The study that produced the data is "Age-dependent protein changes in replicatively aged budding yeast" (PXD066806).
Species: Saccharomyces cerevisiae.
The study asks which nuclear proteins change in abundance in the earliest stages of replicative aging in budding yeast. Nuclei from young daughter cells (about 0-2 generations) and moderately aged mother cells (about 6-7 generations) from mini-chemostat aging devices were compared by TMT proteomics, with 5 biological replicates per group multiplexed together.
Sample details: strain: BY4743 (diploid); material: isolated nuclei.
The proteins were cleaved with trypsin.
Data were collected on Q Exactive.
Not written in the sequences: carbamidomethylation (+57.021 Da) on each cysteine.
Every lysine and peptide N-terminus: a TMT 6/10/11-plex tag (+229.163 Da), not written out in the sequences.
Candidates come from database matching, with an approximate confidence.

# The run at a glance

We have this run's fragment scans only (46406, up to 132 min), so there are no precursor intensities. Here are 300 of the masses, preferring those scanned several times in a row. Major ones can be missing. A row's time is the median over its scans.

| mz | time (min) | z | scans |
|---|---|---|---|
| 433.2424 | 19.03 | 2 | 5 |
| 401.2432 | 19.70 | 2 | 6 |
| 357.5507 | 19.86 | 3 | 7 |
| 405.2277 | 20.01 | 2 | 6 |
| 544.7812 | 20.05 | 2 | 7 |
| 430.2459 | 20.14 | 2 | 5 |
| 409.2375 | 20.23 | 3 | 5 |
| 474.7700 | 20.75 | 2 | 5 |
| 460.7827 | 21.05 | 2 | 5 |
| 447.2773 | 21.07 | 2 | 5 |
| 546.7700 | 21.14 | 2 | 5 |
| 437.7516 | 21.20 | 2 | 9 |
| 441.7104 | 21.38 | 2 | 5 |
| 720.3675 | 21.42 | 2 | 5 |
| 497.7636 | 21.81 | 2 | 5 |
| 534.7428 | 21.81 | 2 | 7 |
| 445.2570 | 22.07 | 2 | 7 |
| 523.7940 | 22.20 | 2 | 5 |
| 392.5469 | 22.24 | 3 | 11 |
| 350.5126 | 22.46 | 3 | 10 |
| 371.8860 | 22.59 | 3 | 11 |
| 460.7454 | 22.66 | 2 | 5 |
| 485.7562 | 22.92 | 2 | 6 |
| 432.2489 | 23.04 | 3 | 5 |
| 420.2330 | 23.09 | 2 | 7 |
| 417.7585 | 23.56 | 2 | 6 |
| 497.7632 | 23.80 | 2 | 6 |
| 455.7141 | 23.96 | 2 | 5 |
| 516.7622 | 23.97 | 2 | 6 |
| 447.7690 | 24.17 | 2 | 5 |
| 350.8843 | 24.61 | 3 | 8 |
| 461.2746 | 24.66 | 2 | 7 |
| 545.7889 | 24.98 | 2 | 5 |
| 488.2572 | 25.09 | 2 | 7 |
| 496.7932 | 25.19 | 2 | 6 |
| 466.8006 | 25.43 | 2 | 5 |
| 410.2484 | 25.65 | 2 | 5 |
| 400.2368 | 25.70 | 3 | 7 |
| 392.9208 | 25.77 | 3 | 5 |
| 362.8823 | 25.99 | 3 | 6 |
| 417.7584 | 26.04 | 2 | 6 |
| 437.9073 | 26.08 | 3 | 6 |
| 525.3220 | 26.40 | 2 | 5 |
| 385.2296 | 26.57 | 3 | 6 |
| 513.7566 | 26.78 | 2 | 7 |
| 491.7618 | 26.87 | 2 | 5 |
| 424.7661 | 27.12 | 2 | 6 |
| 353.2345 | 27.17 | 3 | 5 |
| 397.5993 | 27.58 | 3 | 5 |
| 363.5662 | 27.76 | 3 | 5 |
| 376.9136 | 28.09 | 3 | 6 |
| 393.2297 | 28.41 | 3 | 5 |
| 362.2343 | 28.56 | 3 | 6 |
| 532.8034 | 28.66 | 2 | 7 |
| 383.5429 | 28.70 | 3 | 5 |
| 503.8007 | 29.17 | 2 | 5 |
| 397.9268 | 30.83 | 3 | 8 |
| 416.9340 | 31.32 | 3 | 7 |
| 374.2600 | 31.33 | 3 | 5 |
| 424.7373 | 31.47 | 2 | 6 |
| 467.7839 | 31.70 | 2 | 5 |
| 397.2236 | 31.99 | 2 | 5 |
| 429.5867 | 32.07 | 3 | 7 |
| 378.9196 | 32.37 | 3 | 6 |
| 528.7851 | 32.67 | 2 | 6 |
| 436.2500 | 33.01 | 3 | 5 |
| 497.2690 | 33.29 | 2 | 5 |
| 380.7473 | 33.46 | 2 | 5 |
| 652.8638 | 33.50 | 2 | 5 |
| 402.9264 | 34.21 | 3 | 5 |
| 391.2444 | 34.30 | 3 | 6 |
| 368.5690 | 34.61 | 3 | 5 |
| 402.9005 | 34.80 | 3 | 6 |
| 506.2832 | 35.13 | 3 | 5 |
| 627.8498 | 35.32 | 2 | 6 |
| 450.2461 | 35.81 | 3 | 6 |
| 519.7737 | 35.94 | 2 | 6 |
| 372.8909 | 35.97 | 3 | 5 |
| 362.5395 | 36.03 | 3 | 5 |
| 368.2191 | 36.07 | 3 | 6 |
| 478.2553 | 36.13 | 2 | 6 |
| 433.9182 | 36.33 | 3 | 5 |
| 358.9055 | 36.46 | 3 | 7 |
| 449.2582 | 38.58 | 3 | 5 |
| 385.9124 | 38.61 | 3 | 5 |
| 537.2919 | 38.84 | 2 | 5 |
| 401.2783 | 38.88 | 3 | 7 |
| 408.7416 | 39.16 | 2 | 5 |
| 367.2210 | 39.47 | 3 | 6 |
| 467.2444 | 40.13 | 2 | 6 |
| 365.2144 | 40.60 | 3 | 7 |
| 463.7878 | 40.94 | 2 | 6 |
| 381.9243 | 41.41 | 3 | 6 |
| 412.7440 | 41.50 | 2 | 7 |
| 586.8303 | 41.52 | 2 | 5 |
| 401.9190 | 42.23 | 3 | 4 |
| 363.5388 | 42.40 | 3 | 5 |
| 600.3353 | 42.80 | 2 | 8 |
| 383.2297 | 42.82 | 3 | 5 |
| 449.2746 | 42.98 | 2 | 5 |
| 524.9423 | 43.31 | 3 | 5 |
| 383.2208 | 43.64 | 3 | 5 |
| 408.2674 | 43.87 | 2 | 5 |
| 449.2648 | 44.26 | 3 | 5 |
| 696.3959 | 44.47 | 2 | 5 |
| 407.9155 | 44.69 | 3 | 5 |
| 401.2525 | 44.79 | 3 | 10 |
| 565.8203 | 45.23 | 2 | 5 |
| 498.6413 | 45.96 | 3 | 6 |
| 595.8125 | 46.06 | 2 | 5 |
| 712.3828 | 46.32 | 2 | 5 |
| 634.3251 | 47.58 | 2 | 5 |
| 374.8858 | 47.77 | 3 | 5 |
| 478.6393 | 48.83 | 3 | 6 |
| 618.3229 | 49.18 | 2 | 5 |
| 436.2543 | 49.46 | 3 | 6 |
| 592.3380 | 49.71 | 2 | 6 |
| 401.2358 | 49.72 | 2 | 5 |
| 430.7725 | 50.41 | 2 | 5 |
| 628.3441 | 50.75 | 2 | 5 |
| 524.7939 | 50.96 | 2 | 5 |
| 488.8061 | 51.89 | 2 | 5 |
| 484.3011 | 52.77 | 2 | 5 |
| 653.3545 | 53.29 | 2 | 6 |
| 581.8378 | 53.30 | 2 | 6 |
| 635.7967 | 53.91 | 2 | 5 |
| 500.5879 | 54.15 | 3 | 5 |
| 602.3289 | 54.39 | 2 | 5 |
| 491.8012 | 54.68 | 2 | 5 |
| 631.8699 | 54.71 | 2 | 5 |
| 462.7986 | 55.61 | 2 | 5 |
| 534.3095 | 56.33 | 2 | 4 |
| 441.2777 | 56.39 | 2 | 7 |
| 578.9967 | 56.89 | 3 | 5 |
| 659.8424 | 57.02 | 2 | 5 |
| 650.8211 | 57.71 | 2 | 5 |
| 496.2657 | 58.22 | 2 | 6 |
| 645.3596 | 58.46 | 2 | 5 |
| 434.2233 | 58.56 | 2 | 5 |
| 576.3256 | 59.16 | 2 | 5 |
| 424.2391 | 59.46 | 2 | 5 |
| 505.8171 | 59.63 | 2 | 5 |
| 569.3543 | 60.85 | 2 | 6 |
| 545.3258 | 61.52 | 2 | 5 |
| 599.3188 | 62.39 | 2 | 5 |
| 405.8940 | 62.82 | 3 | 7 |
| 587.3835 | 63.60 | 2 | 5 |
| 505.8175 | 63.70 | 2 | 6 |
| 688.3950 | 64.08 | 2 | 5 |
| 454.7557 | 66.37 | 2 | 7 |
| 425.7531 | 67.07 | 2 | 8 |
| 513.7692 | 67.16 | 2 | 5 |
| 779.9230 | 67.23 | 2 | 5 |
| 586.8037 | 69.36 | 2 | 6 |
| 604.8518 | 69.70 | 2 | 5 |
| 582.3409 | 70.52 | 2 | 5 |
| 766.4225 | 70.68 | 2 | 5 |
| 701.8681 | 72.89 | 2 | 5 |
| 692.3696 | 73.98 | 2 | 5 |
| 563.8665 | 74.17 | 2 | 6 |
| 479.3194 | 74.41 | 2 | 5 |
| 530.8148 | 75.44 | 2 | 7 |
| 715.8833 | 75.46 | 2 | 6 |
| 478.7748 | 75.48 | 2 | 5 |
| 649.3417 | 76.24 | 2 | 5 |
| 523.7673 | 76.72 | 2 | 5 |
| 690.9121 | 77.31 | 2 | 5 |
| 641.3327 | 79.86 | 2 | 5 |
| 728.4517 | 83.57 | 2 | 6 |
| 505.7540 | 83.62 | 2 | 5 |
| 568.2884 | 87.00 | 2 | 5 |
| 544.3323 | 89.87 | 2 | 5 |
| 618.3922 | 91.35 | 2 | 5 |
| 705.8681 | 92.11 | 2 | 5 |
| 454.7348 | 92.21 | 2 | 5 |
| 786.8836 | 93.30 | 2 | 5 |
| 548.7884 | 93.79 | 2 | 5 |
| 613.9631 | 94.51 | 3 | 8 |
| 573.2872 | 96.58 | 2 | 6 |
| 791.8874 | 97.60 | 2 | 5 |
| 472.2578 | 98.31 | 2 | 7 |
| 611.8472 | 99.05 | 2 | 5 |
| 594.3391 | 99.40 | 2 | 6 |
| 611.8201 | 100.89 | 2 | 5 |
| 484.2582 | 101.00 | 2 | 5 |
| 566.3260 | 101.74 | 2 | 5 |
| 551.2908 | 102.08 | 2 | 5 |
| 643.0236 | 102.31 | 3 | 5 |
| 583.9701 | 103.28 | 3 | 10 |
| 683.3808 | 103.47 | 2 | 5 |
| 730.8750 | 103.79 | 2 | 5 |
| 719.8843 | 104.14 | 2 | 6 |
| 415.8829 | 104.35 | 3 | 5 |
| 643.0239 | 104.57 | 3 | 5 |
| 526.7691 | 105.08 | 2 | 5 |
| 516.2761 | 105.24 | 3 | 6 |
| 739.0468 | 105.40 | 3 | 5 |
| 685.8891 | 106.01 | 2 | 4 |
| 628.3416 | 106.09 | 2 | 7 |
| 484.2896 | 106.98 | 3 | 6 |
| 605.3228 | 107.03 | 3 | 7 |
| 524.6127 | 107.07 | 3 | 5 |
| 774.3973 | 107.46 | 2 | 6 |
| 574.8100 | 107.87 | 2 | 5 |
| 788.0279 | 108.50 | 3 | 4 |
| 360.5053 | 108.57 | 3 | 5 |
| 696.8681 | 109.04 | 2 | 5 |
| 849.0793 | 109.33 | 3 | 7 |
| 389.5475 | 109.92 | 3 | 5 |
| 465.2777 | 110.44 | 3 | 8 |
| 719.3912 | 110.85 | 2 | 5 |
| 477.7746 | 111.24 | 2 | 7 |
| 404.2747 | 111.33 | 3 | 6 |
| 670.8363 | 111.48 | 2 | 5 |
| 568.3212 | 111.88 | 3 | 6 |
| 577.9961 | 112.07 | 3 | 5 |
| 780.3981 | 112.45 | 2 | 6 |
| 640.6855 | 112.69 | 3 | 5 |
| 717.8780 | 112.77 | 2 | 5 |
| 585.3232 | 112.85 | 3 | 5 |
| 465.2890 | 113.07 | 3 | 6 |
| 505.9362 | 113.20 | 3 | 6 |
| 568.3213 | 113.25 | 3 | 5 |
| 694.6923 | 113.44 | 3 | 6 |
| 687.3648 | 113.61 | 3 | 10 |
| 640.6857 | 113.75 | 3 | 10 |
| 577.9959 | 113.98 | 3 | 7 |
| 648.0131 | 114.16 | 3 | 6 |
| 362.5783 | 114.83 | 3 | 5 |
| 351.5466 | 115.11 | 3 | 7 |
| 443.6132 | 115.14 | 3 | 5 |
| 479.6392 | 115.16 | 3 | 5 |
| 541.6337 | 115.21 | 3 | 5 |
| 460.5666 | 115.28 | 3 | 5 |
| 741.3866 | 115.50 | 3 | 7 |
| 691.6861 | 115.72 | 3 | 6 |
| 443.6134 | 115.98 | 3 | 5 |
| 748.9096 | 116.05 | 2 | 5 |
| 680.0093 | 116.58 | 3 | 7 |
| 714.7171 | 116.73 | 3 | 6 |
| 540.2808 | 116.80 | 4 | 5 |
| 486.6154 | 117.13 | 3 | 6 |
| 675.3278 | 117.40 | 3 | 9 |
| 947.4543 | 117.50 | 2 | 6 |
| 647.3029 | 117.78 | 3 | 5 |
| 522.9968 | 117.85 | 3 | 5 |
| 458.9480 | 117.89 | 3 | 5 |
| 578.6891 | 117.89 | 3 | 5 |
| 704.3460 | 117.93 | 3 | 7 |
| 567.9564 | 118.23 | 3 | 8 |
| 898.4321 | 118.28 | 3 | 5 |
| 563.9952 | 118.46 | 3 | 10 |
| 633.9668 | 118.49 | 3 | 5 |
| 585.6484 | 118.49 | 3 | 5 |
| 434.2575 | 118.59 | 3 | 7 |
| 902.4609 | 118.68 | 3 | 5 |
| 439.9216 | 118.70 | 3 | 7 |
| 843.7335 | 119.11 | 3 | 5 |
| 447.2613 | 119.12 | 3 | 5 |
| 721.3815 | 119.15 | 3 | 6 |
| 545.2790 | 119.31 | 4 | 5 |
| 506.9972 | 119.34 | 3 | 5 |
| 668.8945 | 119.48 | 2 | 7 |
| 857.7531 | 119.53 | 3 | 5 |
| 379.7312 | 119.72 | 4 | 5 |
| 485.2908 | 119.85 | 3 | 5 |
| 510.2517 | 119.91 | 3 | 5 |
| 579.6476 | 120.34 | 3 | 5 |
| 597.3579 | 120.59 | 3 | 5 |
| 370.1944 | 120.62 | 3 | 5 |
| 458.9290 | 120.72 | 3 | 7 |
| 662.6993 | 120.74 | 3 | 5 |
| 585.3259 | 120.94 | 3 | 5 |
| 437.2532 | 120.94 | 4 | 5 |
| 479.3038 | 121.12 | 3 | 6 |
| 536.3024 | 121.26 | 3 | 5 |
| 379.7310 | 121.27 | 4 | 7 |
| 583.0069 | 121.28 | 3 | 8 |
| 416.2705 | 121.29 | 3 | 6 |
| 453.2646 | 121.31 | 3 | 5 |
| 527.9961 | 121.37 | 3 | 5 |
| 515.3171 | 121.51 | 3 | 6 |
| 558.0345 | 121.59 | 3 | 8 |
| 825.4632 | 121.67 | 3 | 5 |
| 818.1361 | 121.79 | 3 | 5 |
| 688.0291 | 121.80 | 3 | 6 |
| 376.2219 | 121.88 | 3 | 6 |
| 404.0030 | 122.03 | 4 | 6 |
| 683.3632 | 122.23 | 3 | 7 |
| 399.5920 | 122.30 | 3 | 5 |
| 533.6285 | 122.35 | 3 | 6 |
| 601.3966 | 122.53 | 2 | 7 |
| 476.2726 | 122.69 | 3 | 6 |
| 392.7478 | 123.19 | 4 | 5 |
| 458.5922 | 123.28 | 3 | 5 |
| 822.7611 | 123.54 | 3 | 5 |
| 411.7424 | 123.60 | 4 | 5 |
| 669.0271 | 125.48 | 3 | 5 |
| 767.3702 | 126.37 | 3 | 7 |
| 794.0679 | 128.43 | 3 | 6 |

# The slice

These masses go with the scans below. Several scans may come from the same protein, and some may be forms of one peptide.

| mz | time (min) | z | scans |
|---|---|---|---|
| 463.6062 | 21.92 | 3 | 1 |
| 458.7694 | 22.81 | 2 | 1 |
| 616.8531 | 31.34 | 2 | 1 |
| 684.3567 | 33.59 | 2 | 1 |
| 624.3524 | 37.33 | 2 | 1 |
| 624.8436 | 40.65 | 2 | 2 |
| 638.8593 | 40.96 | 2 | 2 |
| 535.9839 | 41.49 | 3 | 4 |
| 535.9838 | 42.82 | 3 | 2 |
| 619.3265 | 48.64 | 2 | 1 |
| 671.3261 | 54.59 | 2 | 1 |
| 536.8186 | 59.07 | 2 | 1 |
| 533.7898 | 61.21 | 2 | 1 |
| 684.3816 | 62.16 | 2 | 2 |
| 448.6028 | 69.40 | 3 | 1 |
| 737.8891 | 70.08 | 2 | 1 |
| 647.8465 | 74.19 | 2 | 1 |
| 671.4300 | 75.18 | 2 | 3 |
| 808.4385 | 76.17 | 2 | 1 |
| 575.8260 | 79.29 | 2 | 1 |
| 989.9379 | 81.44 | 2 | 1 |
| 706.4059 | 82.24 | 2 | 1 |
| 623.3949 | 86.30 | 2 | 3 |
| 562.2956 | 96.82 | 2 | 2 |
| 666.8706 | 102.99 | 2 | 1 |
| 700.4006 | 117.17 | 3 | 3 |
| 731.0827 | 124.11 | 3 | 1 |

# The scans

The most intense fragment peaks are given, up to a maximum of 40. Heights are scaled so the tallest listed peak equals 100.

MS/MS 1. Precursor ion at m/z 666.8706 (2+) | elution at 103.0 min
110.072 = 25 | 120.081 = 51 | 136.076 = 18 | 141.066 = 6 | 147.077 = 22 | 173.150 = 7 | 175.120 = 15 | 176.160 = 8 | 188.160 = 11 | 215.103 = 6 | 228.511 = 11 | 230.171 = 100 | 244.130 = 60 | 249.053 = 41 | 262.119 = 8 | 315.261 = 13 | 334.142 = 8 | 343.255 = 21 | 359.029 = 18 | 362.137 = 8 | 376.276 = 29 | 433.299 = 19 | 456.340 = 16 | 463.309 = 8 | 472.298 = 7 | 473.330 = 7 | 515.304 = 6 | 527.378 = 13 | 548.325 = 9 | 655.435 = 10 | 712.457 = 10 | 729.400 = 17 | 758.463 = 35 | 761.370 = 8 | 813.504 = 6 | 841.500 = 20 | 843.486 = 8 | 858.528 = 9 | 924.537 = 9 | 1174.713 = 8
Ions assigned: 147.077 = y1, 244.130 = y2, 343.255 = b1, 456.340 = b2, 527.378 = b3, 655.435 = b4, 712.457 = b5, 841.500 = b6, 924.537 = b7-18, 315.261 = a1, 813.504 = a6, 120.081 = immonium F, 230.171 = intact tag
Hits:
* LLAQGETFPQ: 0.99
Protein: Coatomer subunit gamma (SEC21, P32074)

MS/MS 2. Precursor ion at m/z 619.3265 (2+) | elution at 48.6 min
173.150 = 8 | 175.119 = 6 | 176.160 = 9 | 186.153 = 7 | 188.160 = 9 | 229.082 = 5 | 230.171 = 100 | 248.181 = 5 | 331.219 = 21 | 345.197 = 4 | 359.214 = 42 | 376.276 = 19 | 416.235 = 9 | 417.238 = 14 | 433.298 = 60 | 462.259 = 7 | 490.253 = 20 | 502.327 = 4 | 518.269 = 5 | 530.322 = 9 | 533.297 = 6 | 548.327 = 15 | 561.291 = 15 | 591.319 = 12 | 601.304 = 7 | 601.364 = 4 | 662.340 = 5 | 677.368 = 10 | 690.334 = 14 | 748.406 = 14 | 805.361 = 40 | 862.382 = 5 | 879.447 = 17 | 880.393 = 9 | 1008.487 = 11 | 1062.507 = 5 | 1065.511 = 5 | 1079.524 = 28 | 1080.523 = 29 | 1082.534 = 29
Ions assigned: 376.276 = y1, 433.298 = y2, 548.327 = y3, 677.368 = y4, 748.406 = y5, 879.447 = y6, 359.214 = b1, 490.253 = b2, 561.291 = b3, 690.334 = b4, 805.361 = b5, 862.382 = b6, 331.219 = a1, 462.259 = a2, 533.297 = a3, 662.340 = a4, 230.171 = intact tag
Hits:
* EMAEDGK: 0.99
Protein: Calcium-transporting ATPase 1 (PMR1, P13586)

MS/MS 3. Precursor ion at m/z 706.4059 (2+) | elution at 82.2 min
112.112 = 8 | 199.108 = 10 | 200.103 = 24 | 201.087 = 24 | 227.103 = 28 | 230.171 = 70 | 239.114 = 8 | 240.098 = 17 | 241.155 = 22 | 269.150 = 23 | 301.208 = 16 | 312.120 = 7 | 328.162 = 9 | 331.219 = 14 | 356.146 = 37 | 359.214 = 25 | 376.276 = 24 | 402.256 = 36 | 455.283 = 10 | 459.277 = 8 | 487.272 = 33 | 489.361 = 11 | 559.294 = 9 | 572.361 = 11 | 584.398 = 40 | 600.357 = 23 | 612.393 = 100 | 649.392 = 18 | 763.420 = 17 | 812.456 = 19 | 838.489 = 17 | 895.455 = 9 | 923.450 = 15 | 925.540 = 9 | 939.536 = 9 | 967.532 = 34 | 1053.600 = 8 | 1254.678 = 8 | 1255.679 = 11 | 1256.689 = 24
Ions assigned: 376.276 = y1, 489.361 = y2, 649.392 = y3, 812.456 = y4, 925.540 = y5, 1053.600 = y6, 359.214 = b1, 487.272 = b2, 600.357 = b3, 763.420 = b4, 923.450 = b5, 331.219 = a1, 459.277 = a2, 572.361 = a3, 895.455 = a5, 230.171 = intact tag
Hits:
* EQLYCLK: 0.99
Protein: C-4 methylsterol oxidase ERG25 (ERG25, P53045)

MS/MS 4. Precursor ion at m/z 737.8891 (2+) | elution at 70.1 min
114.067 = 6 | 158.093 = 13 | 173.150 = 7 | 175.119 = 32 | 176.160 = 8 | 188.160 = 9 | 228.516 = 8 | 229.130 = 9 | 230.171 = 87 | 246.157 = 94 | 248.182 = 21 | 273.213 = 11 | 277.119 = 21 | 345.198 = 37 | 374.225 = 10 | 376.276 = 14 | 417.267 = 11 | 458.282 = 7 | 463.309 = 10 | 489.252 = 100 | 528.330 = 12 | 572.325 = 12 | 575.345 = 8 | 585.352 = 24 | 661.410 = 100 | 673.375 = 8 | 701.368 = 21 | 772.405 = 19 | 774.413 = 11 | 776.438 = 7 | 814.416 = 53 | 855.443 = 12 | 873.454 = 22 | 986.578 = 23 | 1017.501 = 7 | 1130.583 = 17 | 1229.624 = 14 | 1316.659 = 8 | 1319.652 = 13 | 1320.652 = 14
Ions assigned: 175.119 = y1, 246.157 = y2, 774.413 = y7, 1017.501 = y9, 1130.583 = y10, 345.198 = b1, 458.282 = b2, 572.325 = b3, 701.368 = b4, 772.405 = b5, 873.454 = b6, 1229.624 = b9, 158.093 = y1-17, 229.130 = y2-17, 855.443 = b6-18, 673.375 = a4, 230.171 = intact tag
Hits:
* DLNEATLQDAR: 0.99
Protein: Inhibitory regulator protein IRA2 (IRA2, P19158)

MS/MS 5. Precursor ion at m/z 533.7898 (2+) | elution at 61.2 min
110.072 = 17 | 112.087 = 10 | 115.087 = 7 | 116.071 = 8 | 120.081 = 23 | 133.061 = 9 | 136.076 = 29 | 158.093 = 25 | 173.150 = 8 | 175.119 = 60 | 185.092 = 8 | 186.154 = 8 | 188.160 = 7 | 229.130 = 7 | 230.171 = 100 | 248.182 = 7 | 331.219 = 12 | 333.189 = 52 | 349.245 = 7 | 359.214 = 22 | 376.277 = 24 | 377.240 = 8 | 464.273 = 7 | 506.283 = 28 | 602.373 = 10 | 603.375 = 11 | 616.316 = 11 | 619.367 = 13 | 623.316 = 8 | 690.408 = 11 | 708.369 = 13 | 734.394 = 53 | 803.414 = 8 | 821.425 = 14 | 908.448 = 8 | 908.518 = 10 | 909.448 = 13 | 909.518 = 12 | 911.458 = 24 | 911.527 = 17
Ions assigned: 175.119 = y1, 333.189 = y3, 708.369 = y6, 359.214 = b1, 506.283 = b2, 619.367 = b3, 734.394 = b4, 821.425 = b5, 158.093 = y1-17, 229.130 = y2-17, 803.414 = b5-18, 331.219 = a1, 112.087 = immonium R-17, 120.081 = immonium F, 230.171 = intact tag
Hits:
* EFIDSAR: 0.99
Protein: Coatomer subunit gamma (SEC21, P32074)

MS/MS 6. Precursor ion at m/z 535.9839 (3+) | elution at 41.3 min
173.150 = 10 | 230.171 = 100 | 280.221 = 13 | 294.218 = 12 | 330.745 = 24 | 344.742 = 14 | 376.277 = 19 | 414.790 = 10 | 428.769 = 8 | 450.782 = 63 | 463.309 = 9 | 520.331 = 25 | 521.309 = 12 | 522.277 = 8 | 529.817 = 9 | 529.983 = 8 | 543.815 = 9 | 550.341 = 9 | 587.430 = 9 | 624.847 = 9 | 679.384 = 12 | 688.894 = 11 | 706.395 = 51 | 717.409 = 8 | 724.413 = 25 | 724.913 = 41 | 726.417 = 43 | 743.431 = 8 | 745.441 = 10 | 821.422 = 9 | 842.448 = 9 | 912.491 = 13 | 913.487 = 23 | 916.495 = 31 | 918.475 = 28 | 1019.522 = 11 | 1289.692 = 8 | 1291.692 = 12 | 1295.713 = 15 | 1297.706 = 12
Ions assigned: 376.277 = y1, 463.309 = y2, 520.331 = y3, 706.395 = y5, 821.422 = y6, 918.475 = y7, 1019.522 = y8, 587.430 = b1, 294.218 = b1^2+, 344.742 = b2^2+, 450.782 = b4^2+, 543.815 = b6^2+, 529.983 = precursor-18^3+, 230.171 = intact tag
Hits:
* KTPN(deam)GEGSK: 0.99
Protein: Small ribosomal subunit protein uS10 (RPS20, P38701)

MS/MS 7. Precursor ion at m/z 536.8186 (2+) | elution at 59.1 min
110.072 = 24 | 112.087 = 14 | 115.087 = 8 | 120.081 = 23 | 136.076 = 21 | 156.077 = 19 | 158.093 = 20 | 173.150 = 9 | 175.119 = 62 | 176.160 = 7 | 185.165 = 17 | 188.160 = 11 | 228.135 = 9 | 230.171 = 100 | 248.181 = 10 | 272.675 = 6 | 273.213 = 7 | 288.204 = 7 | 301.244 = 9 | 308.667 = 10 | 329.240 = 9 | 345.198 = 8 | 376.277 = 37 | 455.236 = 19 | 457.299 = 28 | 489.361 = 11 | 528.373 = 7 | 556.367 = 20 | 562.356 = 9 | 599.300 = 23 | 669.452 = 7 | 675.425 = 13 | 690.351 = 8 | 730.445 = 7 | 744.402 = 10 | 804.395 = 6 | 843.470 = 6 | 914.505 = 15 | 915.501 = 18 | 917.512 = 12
Ions assigned: 175.119 = y1, 744.402 = y6, 329.240 = b1, 457.299 = b2, 556.367 = b3, 669.452 = b4, 158.093 = y1-17, 301.244 = a1, 528.373 = a3, 112.087 = immonium R-17, 230.171 = intact tag
Hits:
* VQVLNDR: 0.95
Protein: Sporulation protein RMD8 (RMD8, P43620)

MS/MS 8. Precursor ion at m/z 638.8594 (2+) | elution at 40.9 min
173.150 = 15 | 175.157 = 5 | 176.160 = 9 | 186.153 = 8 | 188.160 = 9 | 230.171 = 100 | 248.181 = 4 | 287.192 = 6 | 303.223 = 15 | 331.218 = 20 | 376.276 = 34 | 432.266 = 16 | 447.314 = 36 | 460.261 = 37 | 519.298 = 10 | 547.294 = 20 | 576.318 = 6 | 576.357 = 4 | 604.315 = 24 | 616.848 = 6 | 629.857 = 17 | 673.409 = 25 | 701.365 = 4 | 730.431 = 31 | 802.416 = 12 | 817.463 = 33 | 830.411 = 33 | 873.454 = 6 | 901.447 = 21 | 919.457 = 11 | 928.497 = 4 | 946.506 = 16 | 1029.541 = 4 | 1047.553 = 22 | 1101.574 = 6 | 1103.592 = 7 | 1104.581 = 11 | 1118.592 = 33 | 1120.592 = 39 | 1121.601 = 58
Ions assigned: 376.276 = y1, 447.314 = y2, 576.357 = y3, 673.409 = y4, 730.431 = y5, 817.463 = y6, 946.506 = y7, 331.218 = b1, 460.261 = b2, 547.294 = b3, 604.315 = b4, 701.365 = b5, 830.411 = b6, 901.447 = b7, 928.497 = y7-18, 303.223 = a1, 432.266 = a2, 519.298 = a3, 576.318 = a4, 802.416 = a6, 873.454 = a7, 629.857 = precursor-18^2+, 230.171 = intact tag
Hits:
* TESGPEAK: 0.99
Protein: C-4 methylsterol oxidase ERG25 (ERG25, P53045)

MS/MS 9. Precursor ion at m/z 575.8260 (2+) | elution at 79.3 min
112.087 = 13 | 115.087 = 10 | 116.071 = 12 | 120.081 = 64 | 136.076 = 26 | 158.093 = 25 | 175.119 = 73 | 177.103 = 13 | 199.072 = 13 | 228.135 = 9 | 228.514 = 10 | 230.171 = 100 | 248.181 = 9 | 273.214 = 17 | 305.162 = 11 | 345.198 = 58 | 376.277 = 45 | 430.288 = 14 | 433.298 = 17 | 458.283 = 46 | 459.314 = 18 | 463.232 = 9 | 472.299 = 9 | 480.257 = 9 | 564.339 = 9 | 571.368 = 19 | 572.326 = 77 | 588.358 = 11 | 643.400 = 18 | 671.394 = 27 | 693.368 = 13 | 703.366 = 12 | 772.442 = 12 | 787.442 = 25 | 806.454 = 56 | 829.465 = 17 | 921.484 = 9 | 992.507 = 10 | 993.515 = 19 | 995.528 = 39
Ions assigned: 175.119 = y1, 480.257 = y4, 693.368 = y6, 806.454 = y7, 345.198 = b1, 458.283 = b2, 572.326 = b3, 671.394 = b4, 772.442 = b5, 829.465 = b6, 158.093 = y1-17, 305.162 = y2-17, 463.232 = y4-17, 430.288 = a2, 643.400 = a4, 228.135 = internal-IN, 112.087 = immonium R-17, 120.081 = immonium F, 230.171 = intact tag
Hits:
* DINVTGFR: 0.99
Protein: Protein SYG1 (SYG1, P40528)

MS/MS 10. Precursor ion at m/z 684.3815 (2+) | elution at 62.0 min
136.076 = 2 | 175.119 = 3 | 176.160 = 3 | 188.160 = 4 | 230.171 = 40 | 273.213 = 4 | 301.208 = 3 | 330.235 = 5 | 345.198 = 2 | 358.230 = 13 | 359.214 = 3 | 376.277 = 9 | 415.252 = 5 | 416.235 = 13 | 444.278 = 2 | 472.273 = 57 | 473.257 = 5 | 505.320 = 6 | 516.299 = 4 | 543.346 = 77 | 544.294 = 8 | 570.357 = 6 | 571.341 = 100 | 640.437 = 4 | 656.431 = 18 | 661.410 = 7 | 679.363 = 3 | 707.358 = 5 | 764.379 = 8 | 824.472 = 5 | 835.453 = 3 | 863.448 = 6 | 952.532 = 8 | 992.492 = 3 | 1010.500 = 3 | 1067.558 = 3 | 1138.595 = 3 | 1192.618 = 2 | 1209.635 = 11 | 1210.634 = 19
Ions assigned: 376.277 = y1, 505.320 = y2, 661.410 = y4, 824.472 = y5, 952.532 = y7, 1067.558 = y8, 301.208 = b1, 416.235 = b2, 473.257 = b3, 544.294 = b4, 707.358 = b5, 764.379 = b6, 863.448 = b7, 992.492 = b8, 273.213 = a1, 516.299 = a4, 679.363 = a5, 835.453 = a7, 136.076 = immonium Y, 230.171 = intact tag
Hits:
* ADGAYGVEK: 0.99
Protein: Probable family 17 glucosidase SCW4 (SCW4, P53334)

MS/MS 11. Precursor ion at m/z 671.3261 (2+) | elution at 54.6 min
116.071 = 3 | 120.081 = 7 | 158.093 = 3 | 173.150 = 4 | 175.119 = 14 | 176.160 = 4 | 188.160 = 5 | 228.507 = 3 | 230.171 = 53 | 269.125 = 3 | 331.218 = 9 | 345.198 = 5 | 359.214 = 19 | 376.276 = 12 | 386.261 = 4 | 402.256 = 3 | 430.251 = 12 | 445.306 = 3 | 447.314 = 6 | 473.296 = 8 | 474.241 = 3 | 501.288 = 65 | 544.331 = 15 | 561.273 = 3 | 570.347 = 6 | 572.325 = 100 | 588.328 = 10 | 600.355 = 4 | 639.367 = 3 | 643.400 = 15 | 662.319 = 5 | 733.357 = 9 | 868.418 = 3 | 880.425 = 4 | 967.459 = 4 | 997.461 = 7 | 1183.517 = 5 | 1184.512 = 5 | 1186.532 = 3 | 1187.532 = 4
Ions assigned: 175.119 = y1, 868.418 = y8, 997.461 = y9, 345.198 = b1, 474.241 = b2, 561.273 = b3, 662.319 = b4, 733.357 = b5, 880.425 = b6, 967.459 = b7, 158.093 = y1-17, 120.081 = immonium F, 230.171 = intact tag
Hits:
* DESTAFSAER: 0.99
Protein: Coatomer subunit gamma (SEC21, P32074)

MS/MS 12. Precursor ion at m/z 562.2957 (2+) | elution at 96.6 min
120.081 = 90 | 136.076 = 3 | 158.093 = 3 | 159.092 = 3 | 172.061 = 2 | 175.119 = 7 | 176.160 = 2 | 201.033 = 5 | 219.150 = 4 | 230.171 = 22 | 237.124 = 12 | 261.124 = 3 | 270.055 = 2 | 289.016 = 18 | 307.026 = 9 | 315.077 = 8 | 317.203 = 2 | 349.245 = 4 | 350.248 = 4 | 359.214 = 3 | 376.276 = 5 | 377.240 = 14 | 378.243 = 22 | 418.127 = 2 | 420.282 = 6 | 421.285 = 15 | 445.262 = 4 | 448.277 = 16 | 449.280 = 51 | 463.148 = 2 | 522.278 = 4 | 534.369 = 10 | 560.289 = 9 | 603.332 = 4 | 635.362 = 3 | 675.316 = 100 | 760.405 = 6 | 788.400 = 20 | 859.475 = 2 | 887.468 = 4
Ions assigned: 237.124 = y2, 449.280 = y4, 317.203 = b1, 445.262 = b3, 560.289 = b4, 675.316 = b5, 788.400 = b6, 887.468 = b7, 760.405 = a6, 859.475 = a7, 120.081 = immonium F, 230.171 = intact tag
Hits:
* SGADDIVFA: 0.98
Protein: Uncharacterized protein YMR315W (YMR315W, Q04869)

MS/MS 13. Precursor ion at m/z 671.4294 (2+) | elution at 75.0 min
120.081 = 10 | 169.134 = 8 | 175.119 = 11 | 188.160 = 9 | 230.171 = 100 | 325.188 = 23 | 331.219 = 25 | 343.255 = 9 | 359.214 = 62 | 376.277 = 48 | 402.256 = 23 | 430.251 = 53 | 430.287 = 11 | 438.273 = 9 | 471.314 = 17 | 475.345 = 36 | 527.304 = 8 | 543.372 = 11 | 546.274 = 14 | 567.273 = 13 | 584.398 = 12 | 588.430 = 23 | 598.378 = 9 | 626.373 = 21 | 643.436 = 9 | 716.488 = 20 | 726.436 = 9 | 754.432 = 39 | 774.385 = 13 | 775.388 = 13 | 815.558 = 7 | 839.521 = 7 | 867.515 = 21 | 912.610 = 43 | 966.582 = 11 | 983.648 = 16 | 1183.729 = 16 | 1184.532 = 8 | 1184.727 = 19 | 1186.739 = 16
Ions assigned: 376.277 = y1, 475.345 = y2, 588.430 = y3, 716.488 = y4, 815.558 = y5, 912.610 = y6, 983.648 = y7, 359.214 = b1, 430.251 = b2, 527.304 = b3, 626.373 = b4, 754.432 = b5, 867.515 = b6, 966.582 = b7, 331.219 = a1, 402.256 = a2, 598.378 = a4, 726.436 = a5, 839.521 = a6, 325.188 = internal-PVQ, 438.273 = internal-PVQI, 230.171 = intact tag
Hits:
* EAPVQIVK: 0.99
Protein: Small ribosomal subunit protein uS10 (RPS20, P38701)

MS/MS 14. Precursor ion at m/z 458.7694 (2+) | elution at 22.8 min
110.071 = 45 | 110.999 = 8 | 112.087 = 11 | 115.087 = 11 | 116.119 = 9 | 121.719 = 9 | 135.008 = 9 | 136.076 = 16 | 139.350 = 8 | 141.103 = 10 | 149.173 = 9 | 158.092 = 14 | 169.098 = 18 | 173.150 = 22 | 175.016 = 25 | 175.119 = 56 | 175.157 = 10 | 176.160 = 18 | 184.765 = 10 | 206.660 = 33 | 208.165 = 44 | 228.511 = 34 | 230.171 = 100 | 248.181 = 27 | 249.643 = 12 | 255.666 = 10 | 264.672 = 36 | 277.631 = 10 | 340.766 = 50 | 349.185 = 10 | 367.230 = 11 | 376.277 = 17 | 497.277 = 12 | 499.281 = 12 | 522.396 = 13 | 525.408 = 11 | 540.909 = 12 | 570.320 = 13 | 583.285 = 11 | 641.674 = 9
Ions assigned: nothing assigned
Hits: no confident match

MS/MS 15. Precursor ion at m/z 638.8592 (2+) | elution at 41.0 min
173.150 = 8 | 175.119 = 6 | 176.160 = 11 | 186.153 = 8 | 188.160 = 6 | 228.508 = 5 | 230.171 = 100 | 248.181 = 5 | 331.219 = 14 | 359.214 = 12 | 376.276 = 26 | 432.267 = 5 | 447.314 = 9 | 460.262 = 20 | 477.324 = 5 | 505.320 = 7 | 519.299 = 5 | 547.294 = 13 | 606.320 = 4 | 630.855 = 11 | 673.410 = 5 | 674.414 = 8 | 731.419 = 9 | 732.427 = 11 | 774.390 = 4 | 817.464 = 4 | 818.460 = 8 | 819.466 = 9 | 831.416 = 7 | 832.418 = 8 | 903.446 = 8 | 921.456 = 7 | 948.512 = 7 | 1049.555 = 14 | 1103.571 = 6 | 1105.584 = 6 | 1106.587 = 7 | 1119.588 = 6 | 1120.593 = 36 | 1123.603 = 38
Same precursor as scan 8 and at about the same time. The peaks in common include scan 8's b1, b2, b3, y1, y2, y4 and y6.
Ions assigned: 376.276 = y1, 447.314 = y2, 673.410 = y4, 817.464 = y6, 331.219 = b1, 460.262 = b2, 547.294 = b3, 432.267 = a2, 519.299 = a3, 230.171 = intact tag
Hits:
* TESGPEAK: 0.99
Protein: C-4 methylsterol oxidase ERG25 (ERG25, P53045)

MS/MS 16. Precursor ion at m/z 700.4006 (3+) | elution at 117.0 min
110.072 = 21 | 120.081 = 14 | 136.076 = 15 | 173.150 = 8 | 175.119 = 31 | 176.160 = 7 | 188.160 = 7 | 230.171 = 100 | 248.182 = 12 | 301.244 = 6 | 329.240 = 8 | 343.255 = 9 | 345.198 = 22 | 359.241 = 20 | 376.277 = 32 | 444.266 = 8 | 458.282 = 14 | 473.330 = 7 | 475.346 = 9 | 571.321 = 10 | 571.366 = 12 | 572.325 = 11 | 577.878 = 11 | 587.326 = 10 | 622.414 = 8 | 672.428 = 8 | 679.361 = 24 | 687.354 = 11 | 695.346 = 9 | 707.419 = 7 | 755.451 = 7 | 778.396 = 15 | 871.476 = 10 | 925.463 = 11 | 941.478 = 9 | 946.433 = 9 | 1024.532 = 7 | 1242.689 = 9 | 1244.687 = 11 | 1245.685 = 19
Ions assigned: 175.119 = y1, 359.241 = y3, 571.321 = y5, 577.878 = y8^2+, 707.419 = y11^2+, 345.198 = b1, 444.266 = b2, 572.325 = b3, 230.171 = intact tag
Hits:
* DVQNGSDLIKPDAIR: 0.99
Protein: Coatomer subunit gamma (SEC21, P32074)

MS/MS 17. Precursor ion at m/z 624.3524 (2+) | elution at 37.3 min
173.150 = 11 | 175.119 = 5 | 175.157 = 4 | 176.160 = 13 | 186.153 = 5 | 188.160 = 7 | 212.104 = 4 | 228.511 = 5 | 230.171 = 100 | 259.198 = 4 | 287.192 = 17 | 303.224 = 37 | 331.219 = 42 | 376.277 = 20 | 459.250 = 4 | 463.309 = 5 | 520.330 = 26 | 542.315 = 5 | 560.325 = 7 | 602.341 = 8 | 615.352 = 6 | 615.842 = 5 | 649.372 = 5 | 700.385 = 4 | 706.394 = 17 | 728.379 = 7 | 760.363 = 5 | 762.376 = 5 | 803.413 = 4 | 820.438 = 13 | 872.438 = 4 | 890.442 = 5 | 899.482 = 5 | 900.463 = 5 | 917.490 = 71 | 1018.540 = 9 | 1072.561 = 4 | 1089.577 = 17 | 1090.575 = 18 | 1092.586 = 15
Against scan 6, this peptide measures about 358.24 Da lighter. The peaks in common include scan 6's y1, y2, y3 and y5.
Ions assigned: 376.277 = y1, 463.309 = y2, 520.330 = y3, 649.372 = y4, 706.394 = y5, 820.438 = y6, 917.490 = y7, 459.250 = y7^2+, 331.219 = b1, 542.315 = b3, 728.379 = b5, 872.438 = b7, 803.413 = y6-17, 899.482 = y7-18, 900.463 = y7-17, 303.224 = a1, 700.385 = a5, 615.352 = precursor-18^2+, 615.842 = precursor-17^2+, 212.104 = internal-PN, 230.171 = intact tag
Hits:
* TPNGEGSK: 0.99
Protein: Small ribosomal subunit protein uS10 (RPS20, P38701)

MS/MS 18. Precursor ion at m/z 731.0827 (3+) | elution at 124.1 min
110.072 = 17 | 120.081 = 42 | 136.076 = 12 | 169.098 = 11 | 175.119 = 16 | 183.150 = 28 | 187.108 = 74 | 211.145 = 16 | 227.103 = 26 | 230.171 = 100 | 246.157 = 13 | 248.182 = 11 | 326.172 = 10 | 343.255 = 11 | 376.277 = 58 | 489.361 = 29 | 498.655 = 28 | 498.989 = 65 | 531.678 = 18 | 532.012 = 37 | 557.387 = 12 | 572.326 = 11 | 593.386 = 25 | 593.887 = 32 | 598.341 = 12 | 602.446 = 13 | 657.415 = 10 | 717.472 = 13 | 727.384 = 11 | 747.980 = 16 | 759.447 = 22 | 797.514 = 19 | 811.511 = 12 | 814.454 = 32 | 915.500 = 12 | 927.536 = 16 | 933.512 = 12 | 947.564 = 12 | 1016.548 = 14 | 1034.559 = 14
Ions assigned: 376.277 = y1, 489.361 = y2, 602.446 = y3, 717.472 = y4, 947.564 = y6, 343.255 = b1, 557.387 = b3, 759.447 = b5, 933.512 = b7, 1034.559 = b8, 915.500 = b7-18, 1016.548 = b8-18, 230.171 = intact tag
Hits:
* LTLSDSSTPLTEDLIK: 0.99
Protein: Calcium-transporting ATPase 1 (PMR1, P13586)

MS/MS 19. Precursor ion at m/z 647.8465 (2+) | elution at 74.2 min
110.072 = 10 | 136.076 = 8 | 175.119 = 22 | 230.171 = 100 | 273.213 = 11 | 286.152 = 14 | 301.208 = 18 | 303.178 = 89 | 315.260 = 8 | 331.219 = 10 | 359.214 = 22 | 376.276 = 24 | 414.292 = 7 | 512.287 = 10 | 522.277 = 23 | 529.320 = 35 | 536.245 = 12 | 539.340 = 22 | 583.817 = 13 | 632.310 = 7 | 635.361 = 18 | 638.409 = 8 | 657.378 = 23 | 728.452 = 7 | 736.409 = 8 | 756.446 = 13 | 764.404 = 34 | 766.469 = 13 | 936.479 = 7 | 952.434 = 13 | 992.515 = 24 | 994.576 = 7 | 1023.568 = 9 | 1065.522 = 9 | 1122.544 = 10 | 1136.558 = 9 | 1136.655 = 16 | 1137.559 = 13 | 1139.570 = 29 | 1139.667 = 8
Ions assigned: 175.119 = y1, 303.178 = y2, 936.479 = y7, 359.214 = b1, 522.277 = b2, 635.361 = b3, 764.404 = b4, 992.515 = b6, 286.152 = y2-17, 331.219 = a1, 736.409 = a4, 136.076 = immonium Y, 230.171 = intact tag
Hits:
* EYLEIDQR: 0.99
Protein: Sporulation protein RMD8 (RMD8, P43620)

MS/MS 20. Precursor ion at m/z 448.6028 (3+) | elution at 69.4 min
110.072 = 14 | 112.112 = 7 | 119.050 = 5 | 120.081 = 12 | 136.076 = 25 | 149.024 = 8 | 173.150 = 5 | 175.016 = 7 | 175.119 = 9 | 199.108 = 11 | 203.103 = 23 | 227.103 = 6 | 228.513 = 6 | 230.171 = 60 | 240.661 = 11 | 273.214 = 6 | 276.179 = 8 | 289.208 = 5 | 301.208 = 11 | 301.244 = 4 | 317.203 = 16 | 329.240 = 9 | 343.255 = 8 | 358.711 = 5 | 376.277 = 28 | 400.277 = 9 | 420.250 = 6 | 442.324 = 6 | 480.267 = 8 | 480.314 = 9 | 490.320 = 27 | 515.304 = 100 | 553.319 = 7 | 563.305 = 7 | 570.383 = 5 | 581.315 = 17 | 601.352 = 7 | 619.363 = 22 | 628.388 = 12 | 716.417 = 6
Ions assigned: 376.277 = y1, 490.320 = y2, 619.363 = y3, 716.417 = y4, 358.711 = y4^2+, 329.240 = b1, 400.277 = b2, 515.304 = b3, 628.388 = b4, 601.352 = y3-18, 301.244 = a1, 199.108 = internal-PE-28, 227.103 = internal-PE, 230.171 = intact tag
Hits:
* VADIPENK: 0.98
Protein: Uncharacterized protein YMR315W (YMR315W, Q04869)

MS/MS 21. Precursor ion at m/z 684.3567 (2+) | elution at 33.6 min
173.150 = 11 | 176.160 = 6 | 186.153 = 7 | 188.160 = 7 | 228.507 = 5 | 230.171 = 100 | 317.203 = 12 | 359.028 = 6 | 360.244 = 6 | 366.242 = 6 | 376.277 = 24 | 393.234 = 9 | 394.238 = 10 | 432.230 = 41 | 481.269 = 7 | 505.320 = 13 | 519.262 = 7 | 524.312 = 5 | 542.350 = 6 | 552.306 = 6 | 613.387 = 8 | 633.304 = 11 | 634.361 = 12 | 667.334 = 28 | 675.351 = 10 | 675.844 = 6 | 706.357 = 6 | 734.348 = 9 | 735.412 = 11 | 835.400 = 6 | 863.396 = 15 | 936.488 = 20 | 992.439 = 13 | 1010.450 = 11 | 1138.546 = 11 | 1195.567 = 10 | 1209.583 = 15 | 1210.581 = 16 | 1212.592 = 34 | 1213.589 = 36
Ions assigned: 376.277 = y1, 505.320 = y2, 634.361 = y3, 735.412 = y4, 936.488 = y6, 317.203 = b1, 432.230 = b2, 519.262 = b3, 633.304 = b4, 734.348 = b5, 863.396 = b6, 992.439 = b7, 706.357 = a5, 835.400 = a6, 675.351 = precursor-18^2+, 675.844 = precursor-17^2+, 230.171 = intact tag
Hits:
* SDSNTEEK: 0.99
Protein: Nucleoporin SEH1 (SEH1, P53011)

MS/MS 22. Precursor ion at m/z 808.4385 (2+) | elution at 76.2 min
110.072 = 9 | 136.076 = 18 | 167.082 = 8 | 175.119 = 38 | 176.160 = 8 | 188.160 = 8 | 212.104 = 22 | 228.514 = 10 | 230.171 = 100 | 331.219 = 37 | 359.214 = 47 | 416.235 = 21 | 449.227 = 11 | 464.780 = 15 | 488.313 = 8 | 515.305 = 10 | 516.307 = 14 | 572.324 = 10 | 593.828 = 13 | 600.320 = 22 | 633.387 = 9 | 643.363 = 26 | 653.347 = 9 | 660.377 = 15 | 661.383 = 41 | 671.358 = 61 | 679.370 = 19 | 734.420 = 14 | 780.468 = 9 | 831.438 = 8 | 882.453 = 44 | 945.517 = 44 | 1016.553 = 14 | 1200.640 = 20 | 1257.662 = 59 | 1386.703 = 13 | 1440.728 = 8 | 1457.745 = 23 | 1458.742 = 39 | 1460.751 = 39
Ions assigned: 175.119 = y1, 734.420 = y6, 945.517 = y8, 1016.553 = y9, 1200.640 = y11, 1257.662 = y12, 359.214 = b1, 416.235 = b2, 600.320 = b4, 671.358 = b5, 882.453 = b7, 831.438 = y7-17, 653.347 = b5-18, 331.219 = a1, 572.324 = a4, 643.363 = a5, 212.104 = internal-PN, 136.076 = immonium Y, 230.171 = intact tag
Hits:
* EGPSAPNPSLYVR: 0.99
Protein: Coatomer subunit gamma (SEC21, P32074)

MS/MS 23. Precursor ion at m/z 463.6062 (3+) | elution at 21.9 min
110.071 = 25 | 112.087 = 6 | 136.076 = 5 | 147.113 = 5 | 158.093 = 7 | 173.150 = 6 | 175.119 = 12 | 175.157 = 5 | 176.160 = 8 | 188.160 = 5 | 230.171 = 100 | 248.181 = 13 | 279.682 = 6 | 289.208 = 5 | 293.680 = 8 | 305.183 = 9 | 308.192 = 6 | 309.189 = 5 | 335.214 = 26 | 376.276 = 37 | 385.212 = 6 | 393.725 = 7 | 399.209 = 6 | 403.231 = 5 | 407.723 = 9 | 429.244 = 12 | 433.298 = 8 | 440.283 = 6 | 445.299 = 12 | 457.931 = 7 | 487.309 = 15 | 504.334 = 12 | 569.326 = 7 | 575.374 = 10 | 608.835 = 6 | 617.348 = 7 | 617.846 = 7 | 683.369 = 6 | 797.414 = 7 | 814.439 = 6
Ions assigned: 376.276 = y1, 504.334 = y2, 575.374 = y3, 293.680 = b3^2+, 814.439 = b5, 407.723 = b5^2+, 487.309 = y2-17, 440.283 = b2-17, 569.326 = b3-17, 683.369 = b4-17, 797.414 = b5-17, 399.209 = b5-17^2+, 457.931 = precursor-17^3+, 112.087 = immonium R-17, 230.171 = intact tag
Hits:
* RAENNAQK: 0.99
Protein: C-4 methylsterol oxidase ERG25 (ERG25, P53045)

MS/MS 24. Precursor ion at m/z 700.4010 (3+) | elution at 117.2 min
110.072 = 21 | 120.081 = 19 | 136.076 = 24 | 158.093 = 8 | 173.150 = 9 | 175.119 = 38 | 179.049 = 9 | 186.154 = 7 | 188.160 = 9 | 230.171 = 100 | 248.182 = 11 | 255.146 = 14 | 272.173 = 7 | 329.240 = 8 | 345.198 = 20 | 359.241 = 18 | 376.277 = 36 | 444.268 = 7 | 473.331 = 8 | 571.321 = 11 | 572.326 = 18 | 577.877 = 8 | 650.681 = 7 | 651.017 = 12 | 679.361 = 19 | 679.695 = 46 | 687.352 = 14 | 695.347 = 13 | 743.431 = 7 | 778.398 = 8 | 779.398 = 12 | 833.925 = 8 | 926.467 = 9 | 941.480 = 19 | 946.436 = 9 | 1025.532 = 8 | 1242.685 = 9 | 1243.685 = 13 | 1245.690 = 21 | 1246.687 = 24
The same precursor as scan 16 and at about the same time. The peaks in common include that scan's b1, b2, b3, y1, y3, y5 and y8^2+.
Ions assigned: 175.119 = y1, 359.241 = y3, 571.321 = y5, 577.877 = y8^2+, 345.198 = b1, 444.268 = b2, 572.326 = b3, 158.093 = y1-17, 230.171 = intact tag
Hits:
* DVQNGSDLIKPDAIR: 0.99
Protein: Coatomer subunit gamma (SEC21, P32074)

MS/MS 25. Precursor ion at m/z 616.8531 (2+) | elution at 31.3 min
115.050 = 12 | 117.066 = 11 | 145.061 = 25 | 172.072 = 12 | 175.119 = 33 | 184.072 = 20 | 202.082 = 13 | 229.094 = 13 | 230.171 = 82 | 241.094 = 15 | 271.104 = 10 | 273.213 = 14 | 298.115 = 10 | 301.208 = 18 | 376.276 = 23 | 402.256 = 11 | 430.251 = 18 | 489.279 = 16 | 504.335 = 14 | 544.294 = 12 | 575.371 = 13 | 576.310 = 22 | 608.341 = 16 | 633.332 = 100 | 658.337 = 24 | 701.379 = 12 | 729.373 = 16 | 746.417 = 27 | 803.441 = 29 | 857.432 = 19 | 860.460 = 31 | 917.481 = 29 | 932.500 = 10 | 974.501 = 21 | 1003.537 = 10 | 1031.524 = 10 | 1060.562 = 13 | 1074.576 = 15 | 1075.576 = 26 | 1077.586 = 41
Relative to scan 23, the neutral mass is about 156.11 Da lighter. Recurring here: scan 23's y1, y2 and y3. Shifted by that mass: scan 23's b5 to 658.337 (b4 here).
Ions assigned: 376.276 = y1, 504.335 = y2, 575.371 = y3, 932.500 = y6, 301.208 = b1, 430.251 = b2, 544.294 = b3, 658.337 = b4, 729.373 = b5, 857.432 = b6, 273.213 = a1, 402.256 = a2, 701.379 = a5, 608.341 = precursor-17^2+, 230.171 = intact tag
Hits:
* AENNAQK: 0.99
Protein: C-4 methylsterol oxidase ERG25 (ERG25, P53045)

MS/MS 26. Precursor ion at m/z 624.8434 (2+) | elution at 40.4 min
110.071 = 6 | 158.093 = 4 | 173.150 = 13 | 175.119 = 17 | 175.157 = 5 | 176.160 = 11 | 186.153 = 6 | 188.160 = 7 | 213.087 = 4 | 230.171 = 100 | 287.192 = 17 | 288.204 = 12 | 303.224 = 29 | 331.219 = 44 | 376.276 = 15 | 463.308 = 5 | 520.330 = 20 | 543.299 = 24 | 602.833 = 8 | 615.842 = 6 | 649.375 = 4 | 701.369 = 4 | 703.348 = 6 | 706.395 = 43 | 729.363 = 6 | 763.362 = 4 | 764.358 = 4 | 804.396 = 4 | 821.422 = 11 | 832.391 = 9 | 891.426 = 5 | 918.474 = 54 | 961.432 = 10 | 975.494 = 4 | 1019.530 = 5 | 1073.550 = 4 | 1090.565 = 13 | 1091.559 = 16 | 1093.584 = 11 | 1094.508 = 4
Relative to scan 17, this peptide measures about 0.98 Da heavier. The peaks in common include that scan's b1, y1, y2, y3, y4 and y5. Moved by the same mass: that scan's b3 to 543.299, b5 to 729.363, y6 to 821.422, y7 to 918.474.
Ions assigned: 376.276 = y1, 463.308 = y2, 520.330 = y3, 649.375 = y4, 706.395 = y5, 821.422 = y6, 918.474 = y7, 331.219 = b1, 543.299 = b3, 729.363 = b5, 804.396 = y6-17, 303.224 = a1, 701.369 = a5, 615.842 = precursor-18^2+, 213.087 = internal-PN(deam), 230.171 = intact tag
Hits:
* TPN(deam)GEGSK: 0.99
Protein: Small ribosomal subunit protein uS10 (RPS20, P38701)

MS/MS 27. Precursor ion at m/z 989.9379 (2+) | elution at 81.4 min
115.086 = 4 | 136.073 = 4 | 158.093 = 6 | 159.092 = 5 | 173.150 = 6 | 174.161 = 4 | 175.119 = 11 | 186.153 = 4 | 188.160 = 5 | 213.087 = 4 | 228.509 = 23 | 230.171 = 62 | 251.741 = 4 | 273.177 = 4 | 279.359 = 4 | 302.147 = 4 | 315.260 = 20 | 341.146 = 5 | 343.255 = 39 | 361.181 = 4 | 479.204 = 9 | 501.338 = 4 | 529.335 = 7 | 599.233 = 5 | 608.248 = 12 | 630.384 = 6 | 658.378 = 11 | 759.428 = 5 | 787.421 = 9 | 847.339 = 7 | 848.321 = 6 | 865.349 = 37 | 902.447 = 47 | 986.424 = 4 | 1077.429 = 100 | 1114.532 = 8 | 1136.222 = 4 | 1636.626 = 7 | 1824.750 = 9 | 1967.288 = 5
Ions assigned: 175.119 = y1, 479.204 = y4, 608.248 = y5, 865.349 = y7, 1077.429 = y9, 1636.626 = y13, 343.255 = b1, 529.335 = b2, 658.378 = b3, 787.421 = b4, 902.447 = b5, 1114.532 = b7, 158.093 = y1-17, 302.147 = y3-17, 847.339 = y7-18, 848.321 = y7-17, 315.260 = a1, 501.338 = a2, 630.384 = a3, 759.428 = a4, 213.087 = internal-DP, 341.146 = internal-PDQ, 599.233 = internal-PDQEE, 159.092 = immonium W, 230.171 = intact tag
Hits:
* LWEEDPDQEECSGR: 0.99
Protein: Nucleoporin SEH1 (SEH1, P53011)

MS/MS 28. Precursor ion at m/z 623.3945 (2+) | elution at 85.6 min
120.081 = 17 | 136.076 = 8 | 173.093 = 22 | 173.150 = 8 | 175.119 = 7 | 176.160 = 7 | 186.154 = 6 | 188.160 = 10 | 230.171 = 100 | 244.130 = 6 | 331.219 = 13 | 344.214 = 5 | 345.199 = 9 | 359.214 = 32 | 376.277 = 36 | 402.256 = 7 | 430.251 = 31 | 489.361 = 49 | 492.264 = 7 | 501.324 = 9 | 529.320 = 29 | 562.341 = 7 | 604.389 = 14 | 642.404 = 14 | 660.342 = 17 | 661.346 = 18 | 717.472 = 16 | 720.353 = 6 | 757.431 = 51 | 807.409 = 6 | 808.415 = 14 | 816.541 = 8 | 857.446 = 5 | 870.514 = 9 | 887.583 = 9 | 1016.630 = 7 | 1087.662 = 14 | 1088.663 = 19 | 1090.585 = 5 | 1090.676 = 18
Ions assigned: 376.277 = y1, 489.361 = y2, 604.389 = y3, 717.472 = y4, 816.541 = y5, 887.583 = y6, 359.214 = b1, 430.251 = b2, 529.320 = b3, 642.404 = b4, 757.431 = b5, 870.514 = b6, 331.219 = a1, 402.256 = a2, 501.324 = a3, 230.171 = intact tag
Hits:
* EAVLDLK: 0.95
Protein: Coatomer subunit gamma (SEC21, P32074) (or a close relative)

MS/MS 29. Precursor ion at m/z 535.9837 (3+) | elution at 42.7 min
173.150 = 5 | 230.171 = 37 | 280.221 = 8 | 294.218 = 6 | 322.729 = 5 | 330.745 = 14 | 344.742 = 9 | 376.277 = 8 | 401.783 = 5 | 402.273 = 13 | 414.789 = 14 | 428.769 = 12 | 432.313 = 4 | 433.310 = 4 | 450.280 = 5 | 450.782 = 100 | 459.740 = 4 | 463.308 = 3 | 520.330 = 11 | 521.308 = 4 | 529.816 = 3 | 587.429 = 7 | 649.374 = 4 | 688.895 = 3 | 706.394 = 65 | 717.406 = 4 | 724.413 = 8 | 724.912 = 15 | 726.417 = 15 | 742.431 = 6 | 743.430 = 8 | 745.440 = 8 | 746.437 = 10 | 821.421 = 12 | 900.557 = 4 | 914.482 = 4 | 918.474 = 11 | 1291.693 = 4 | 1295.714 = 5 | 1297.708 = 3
The same precursor as scan 6. Shared peaks include that scan's b2^2+, b4^2+, y1, y2, y3, y5, y6 and y7.
Ions assigned: 376.277 = y1, 463.308 = y2, 520.330 = y3, 649.374 = y4, 706.394 = y5, 821.421 = y6, 918.474 = y7, 459.740 = y7^2+, 587.429 = b1, 294.218 = b1^2+, 344.742 = b2^2+, 900.557 = b4, 450.782 = b4^2+, 230.171 = intact tag
Hits:
* KTPN(deam)GEGSK: 0.99
Protein: Small ribosomal subunit protein uS10 (RPS20, P38701)

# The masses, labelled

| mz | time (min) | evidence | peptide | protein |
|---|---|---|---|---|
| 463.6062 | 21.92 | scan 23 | RAENNAQK | ERG25 |
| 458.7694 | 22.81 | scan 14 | unassigned | - |
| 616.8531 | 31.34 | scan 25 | AENNAQK | ERG25 |
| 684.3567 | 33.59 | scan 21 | SDSNTEEK | SEH1 |
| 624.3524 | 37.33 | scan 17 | TPNGEGSK | RPS20 |
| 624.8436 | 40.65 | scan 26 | TPN(deam)GEGSK | RPS20 |
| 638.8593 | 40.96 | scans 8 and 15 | TESGPEAK | ERG25 |
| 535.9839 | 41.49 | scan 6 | KTPN(deam)GEGSK | RPS20 |
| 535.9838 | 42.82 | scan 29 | KTPN(deam)GEGSK | RPS20 |
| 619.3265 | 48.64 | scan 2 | EMAEDGK | PMR1 |
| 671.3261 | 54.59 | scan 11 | DESTAFSAER | SEC21 |
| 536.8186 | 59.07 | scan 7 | VQVLNDR | RMD8 |
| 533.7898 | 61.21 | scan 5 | EFIDSAR | SEC21 |
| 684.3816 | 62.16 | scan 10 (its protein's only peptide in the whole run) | ADGAYGVEK | SCW4 (rests on one peptide) |
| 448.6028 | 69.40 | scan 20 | VADIPENK | YMR315W |
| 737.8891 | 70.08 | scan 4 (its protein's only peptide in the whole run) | DLNEATLQDAR | IRA2 (rests on one peptide) |
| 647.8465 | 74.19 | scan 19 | EYLEIDQR | RMD8 |
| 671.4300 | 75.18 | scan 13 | EAPVQIVK | RPS20 |
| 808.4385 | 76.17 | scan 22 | EGPSAPNPSLYVR | SEC21 |
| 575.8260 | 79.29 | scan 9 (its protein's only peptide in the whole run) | DINVTGFR | SYG1 (rests on one peptide) |
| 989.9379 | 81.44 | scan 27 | LWEEDPDQEECSGR | SEH1 |
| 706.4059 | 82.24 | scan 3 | EQLYCLK | ERG25 |
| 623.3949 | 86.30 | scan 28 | EAVLDLK | SEC21 (or a close relative) |
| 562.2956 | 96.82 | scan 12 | SGADDIVFA | YMR315W |
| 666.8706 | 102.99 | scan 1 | LLAQGETFPQ | SEC21 |
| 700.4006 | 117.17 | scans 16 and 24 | DVQNGSDLIKPDAIR | SEC21 |
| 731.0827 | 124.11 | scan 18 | LTLSDSSTPLTEDLIK | PMR1 |

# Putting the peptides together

- Scans 1, 5, 11, 16, 22, 24 and 28: 6 peptides of Coatomer subunit gamma (SEC21, P32074). These scans cover residues 51-60, 109-123, 130-139, 180-186, 481-493 and 554-560 of its 935 residues. 1 of the peptides could also come from a close relative.
- Scans 2 and 18: 2 peptides of Calcium-transporting ATPase 1 (PMR1, P13586). These scans cover residues 553-568 and 833-839 of its 950 residues.
- Scans 3, 8, 15, 23 and 25: 4 peptides of C-4 methylsterol oxidase ERG25 (ERG25, P53045). These scans cover residues 97-103, 282-289 and 299-306 of its 309 residues.
- Scans 6, 13, 17, 26 and 29: 3 peptides of Small ribosomal subunit protein uS10 (RPS20, P38701). These scans cover residues 69-77 and 94-101 of its 121 residues.
- Scans 7 and 19: 2 peptides of Sporulation protein RMD8 (RMD8, P43620). These scans cover residues 593-607 of its 662 residues.
- Scans 12 and 20: 2 peptides of Uncharacterized protein YMR315W (YMR315W, Q04869). These scans cover residues 49-56 and 213-221 of its 349 residues.
- Scans 21 and 27: 2 peptides of Nucleoporin SEH1 (SEH1, P53011). These scans cover residues 83-96 and 278-285 of its 349 residues.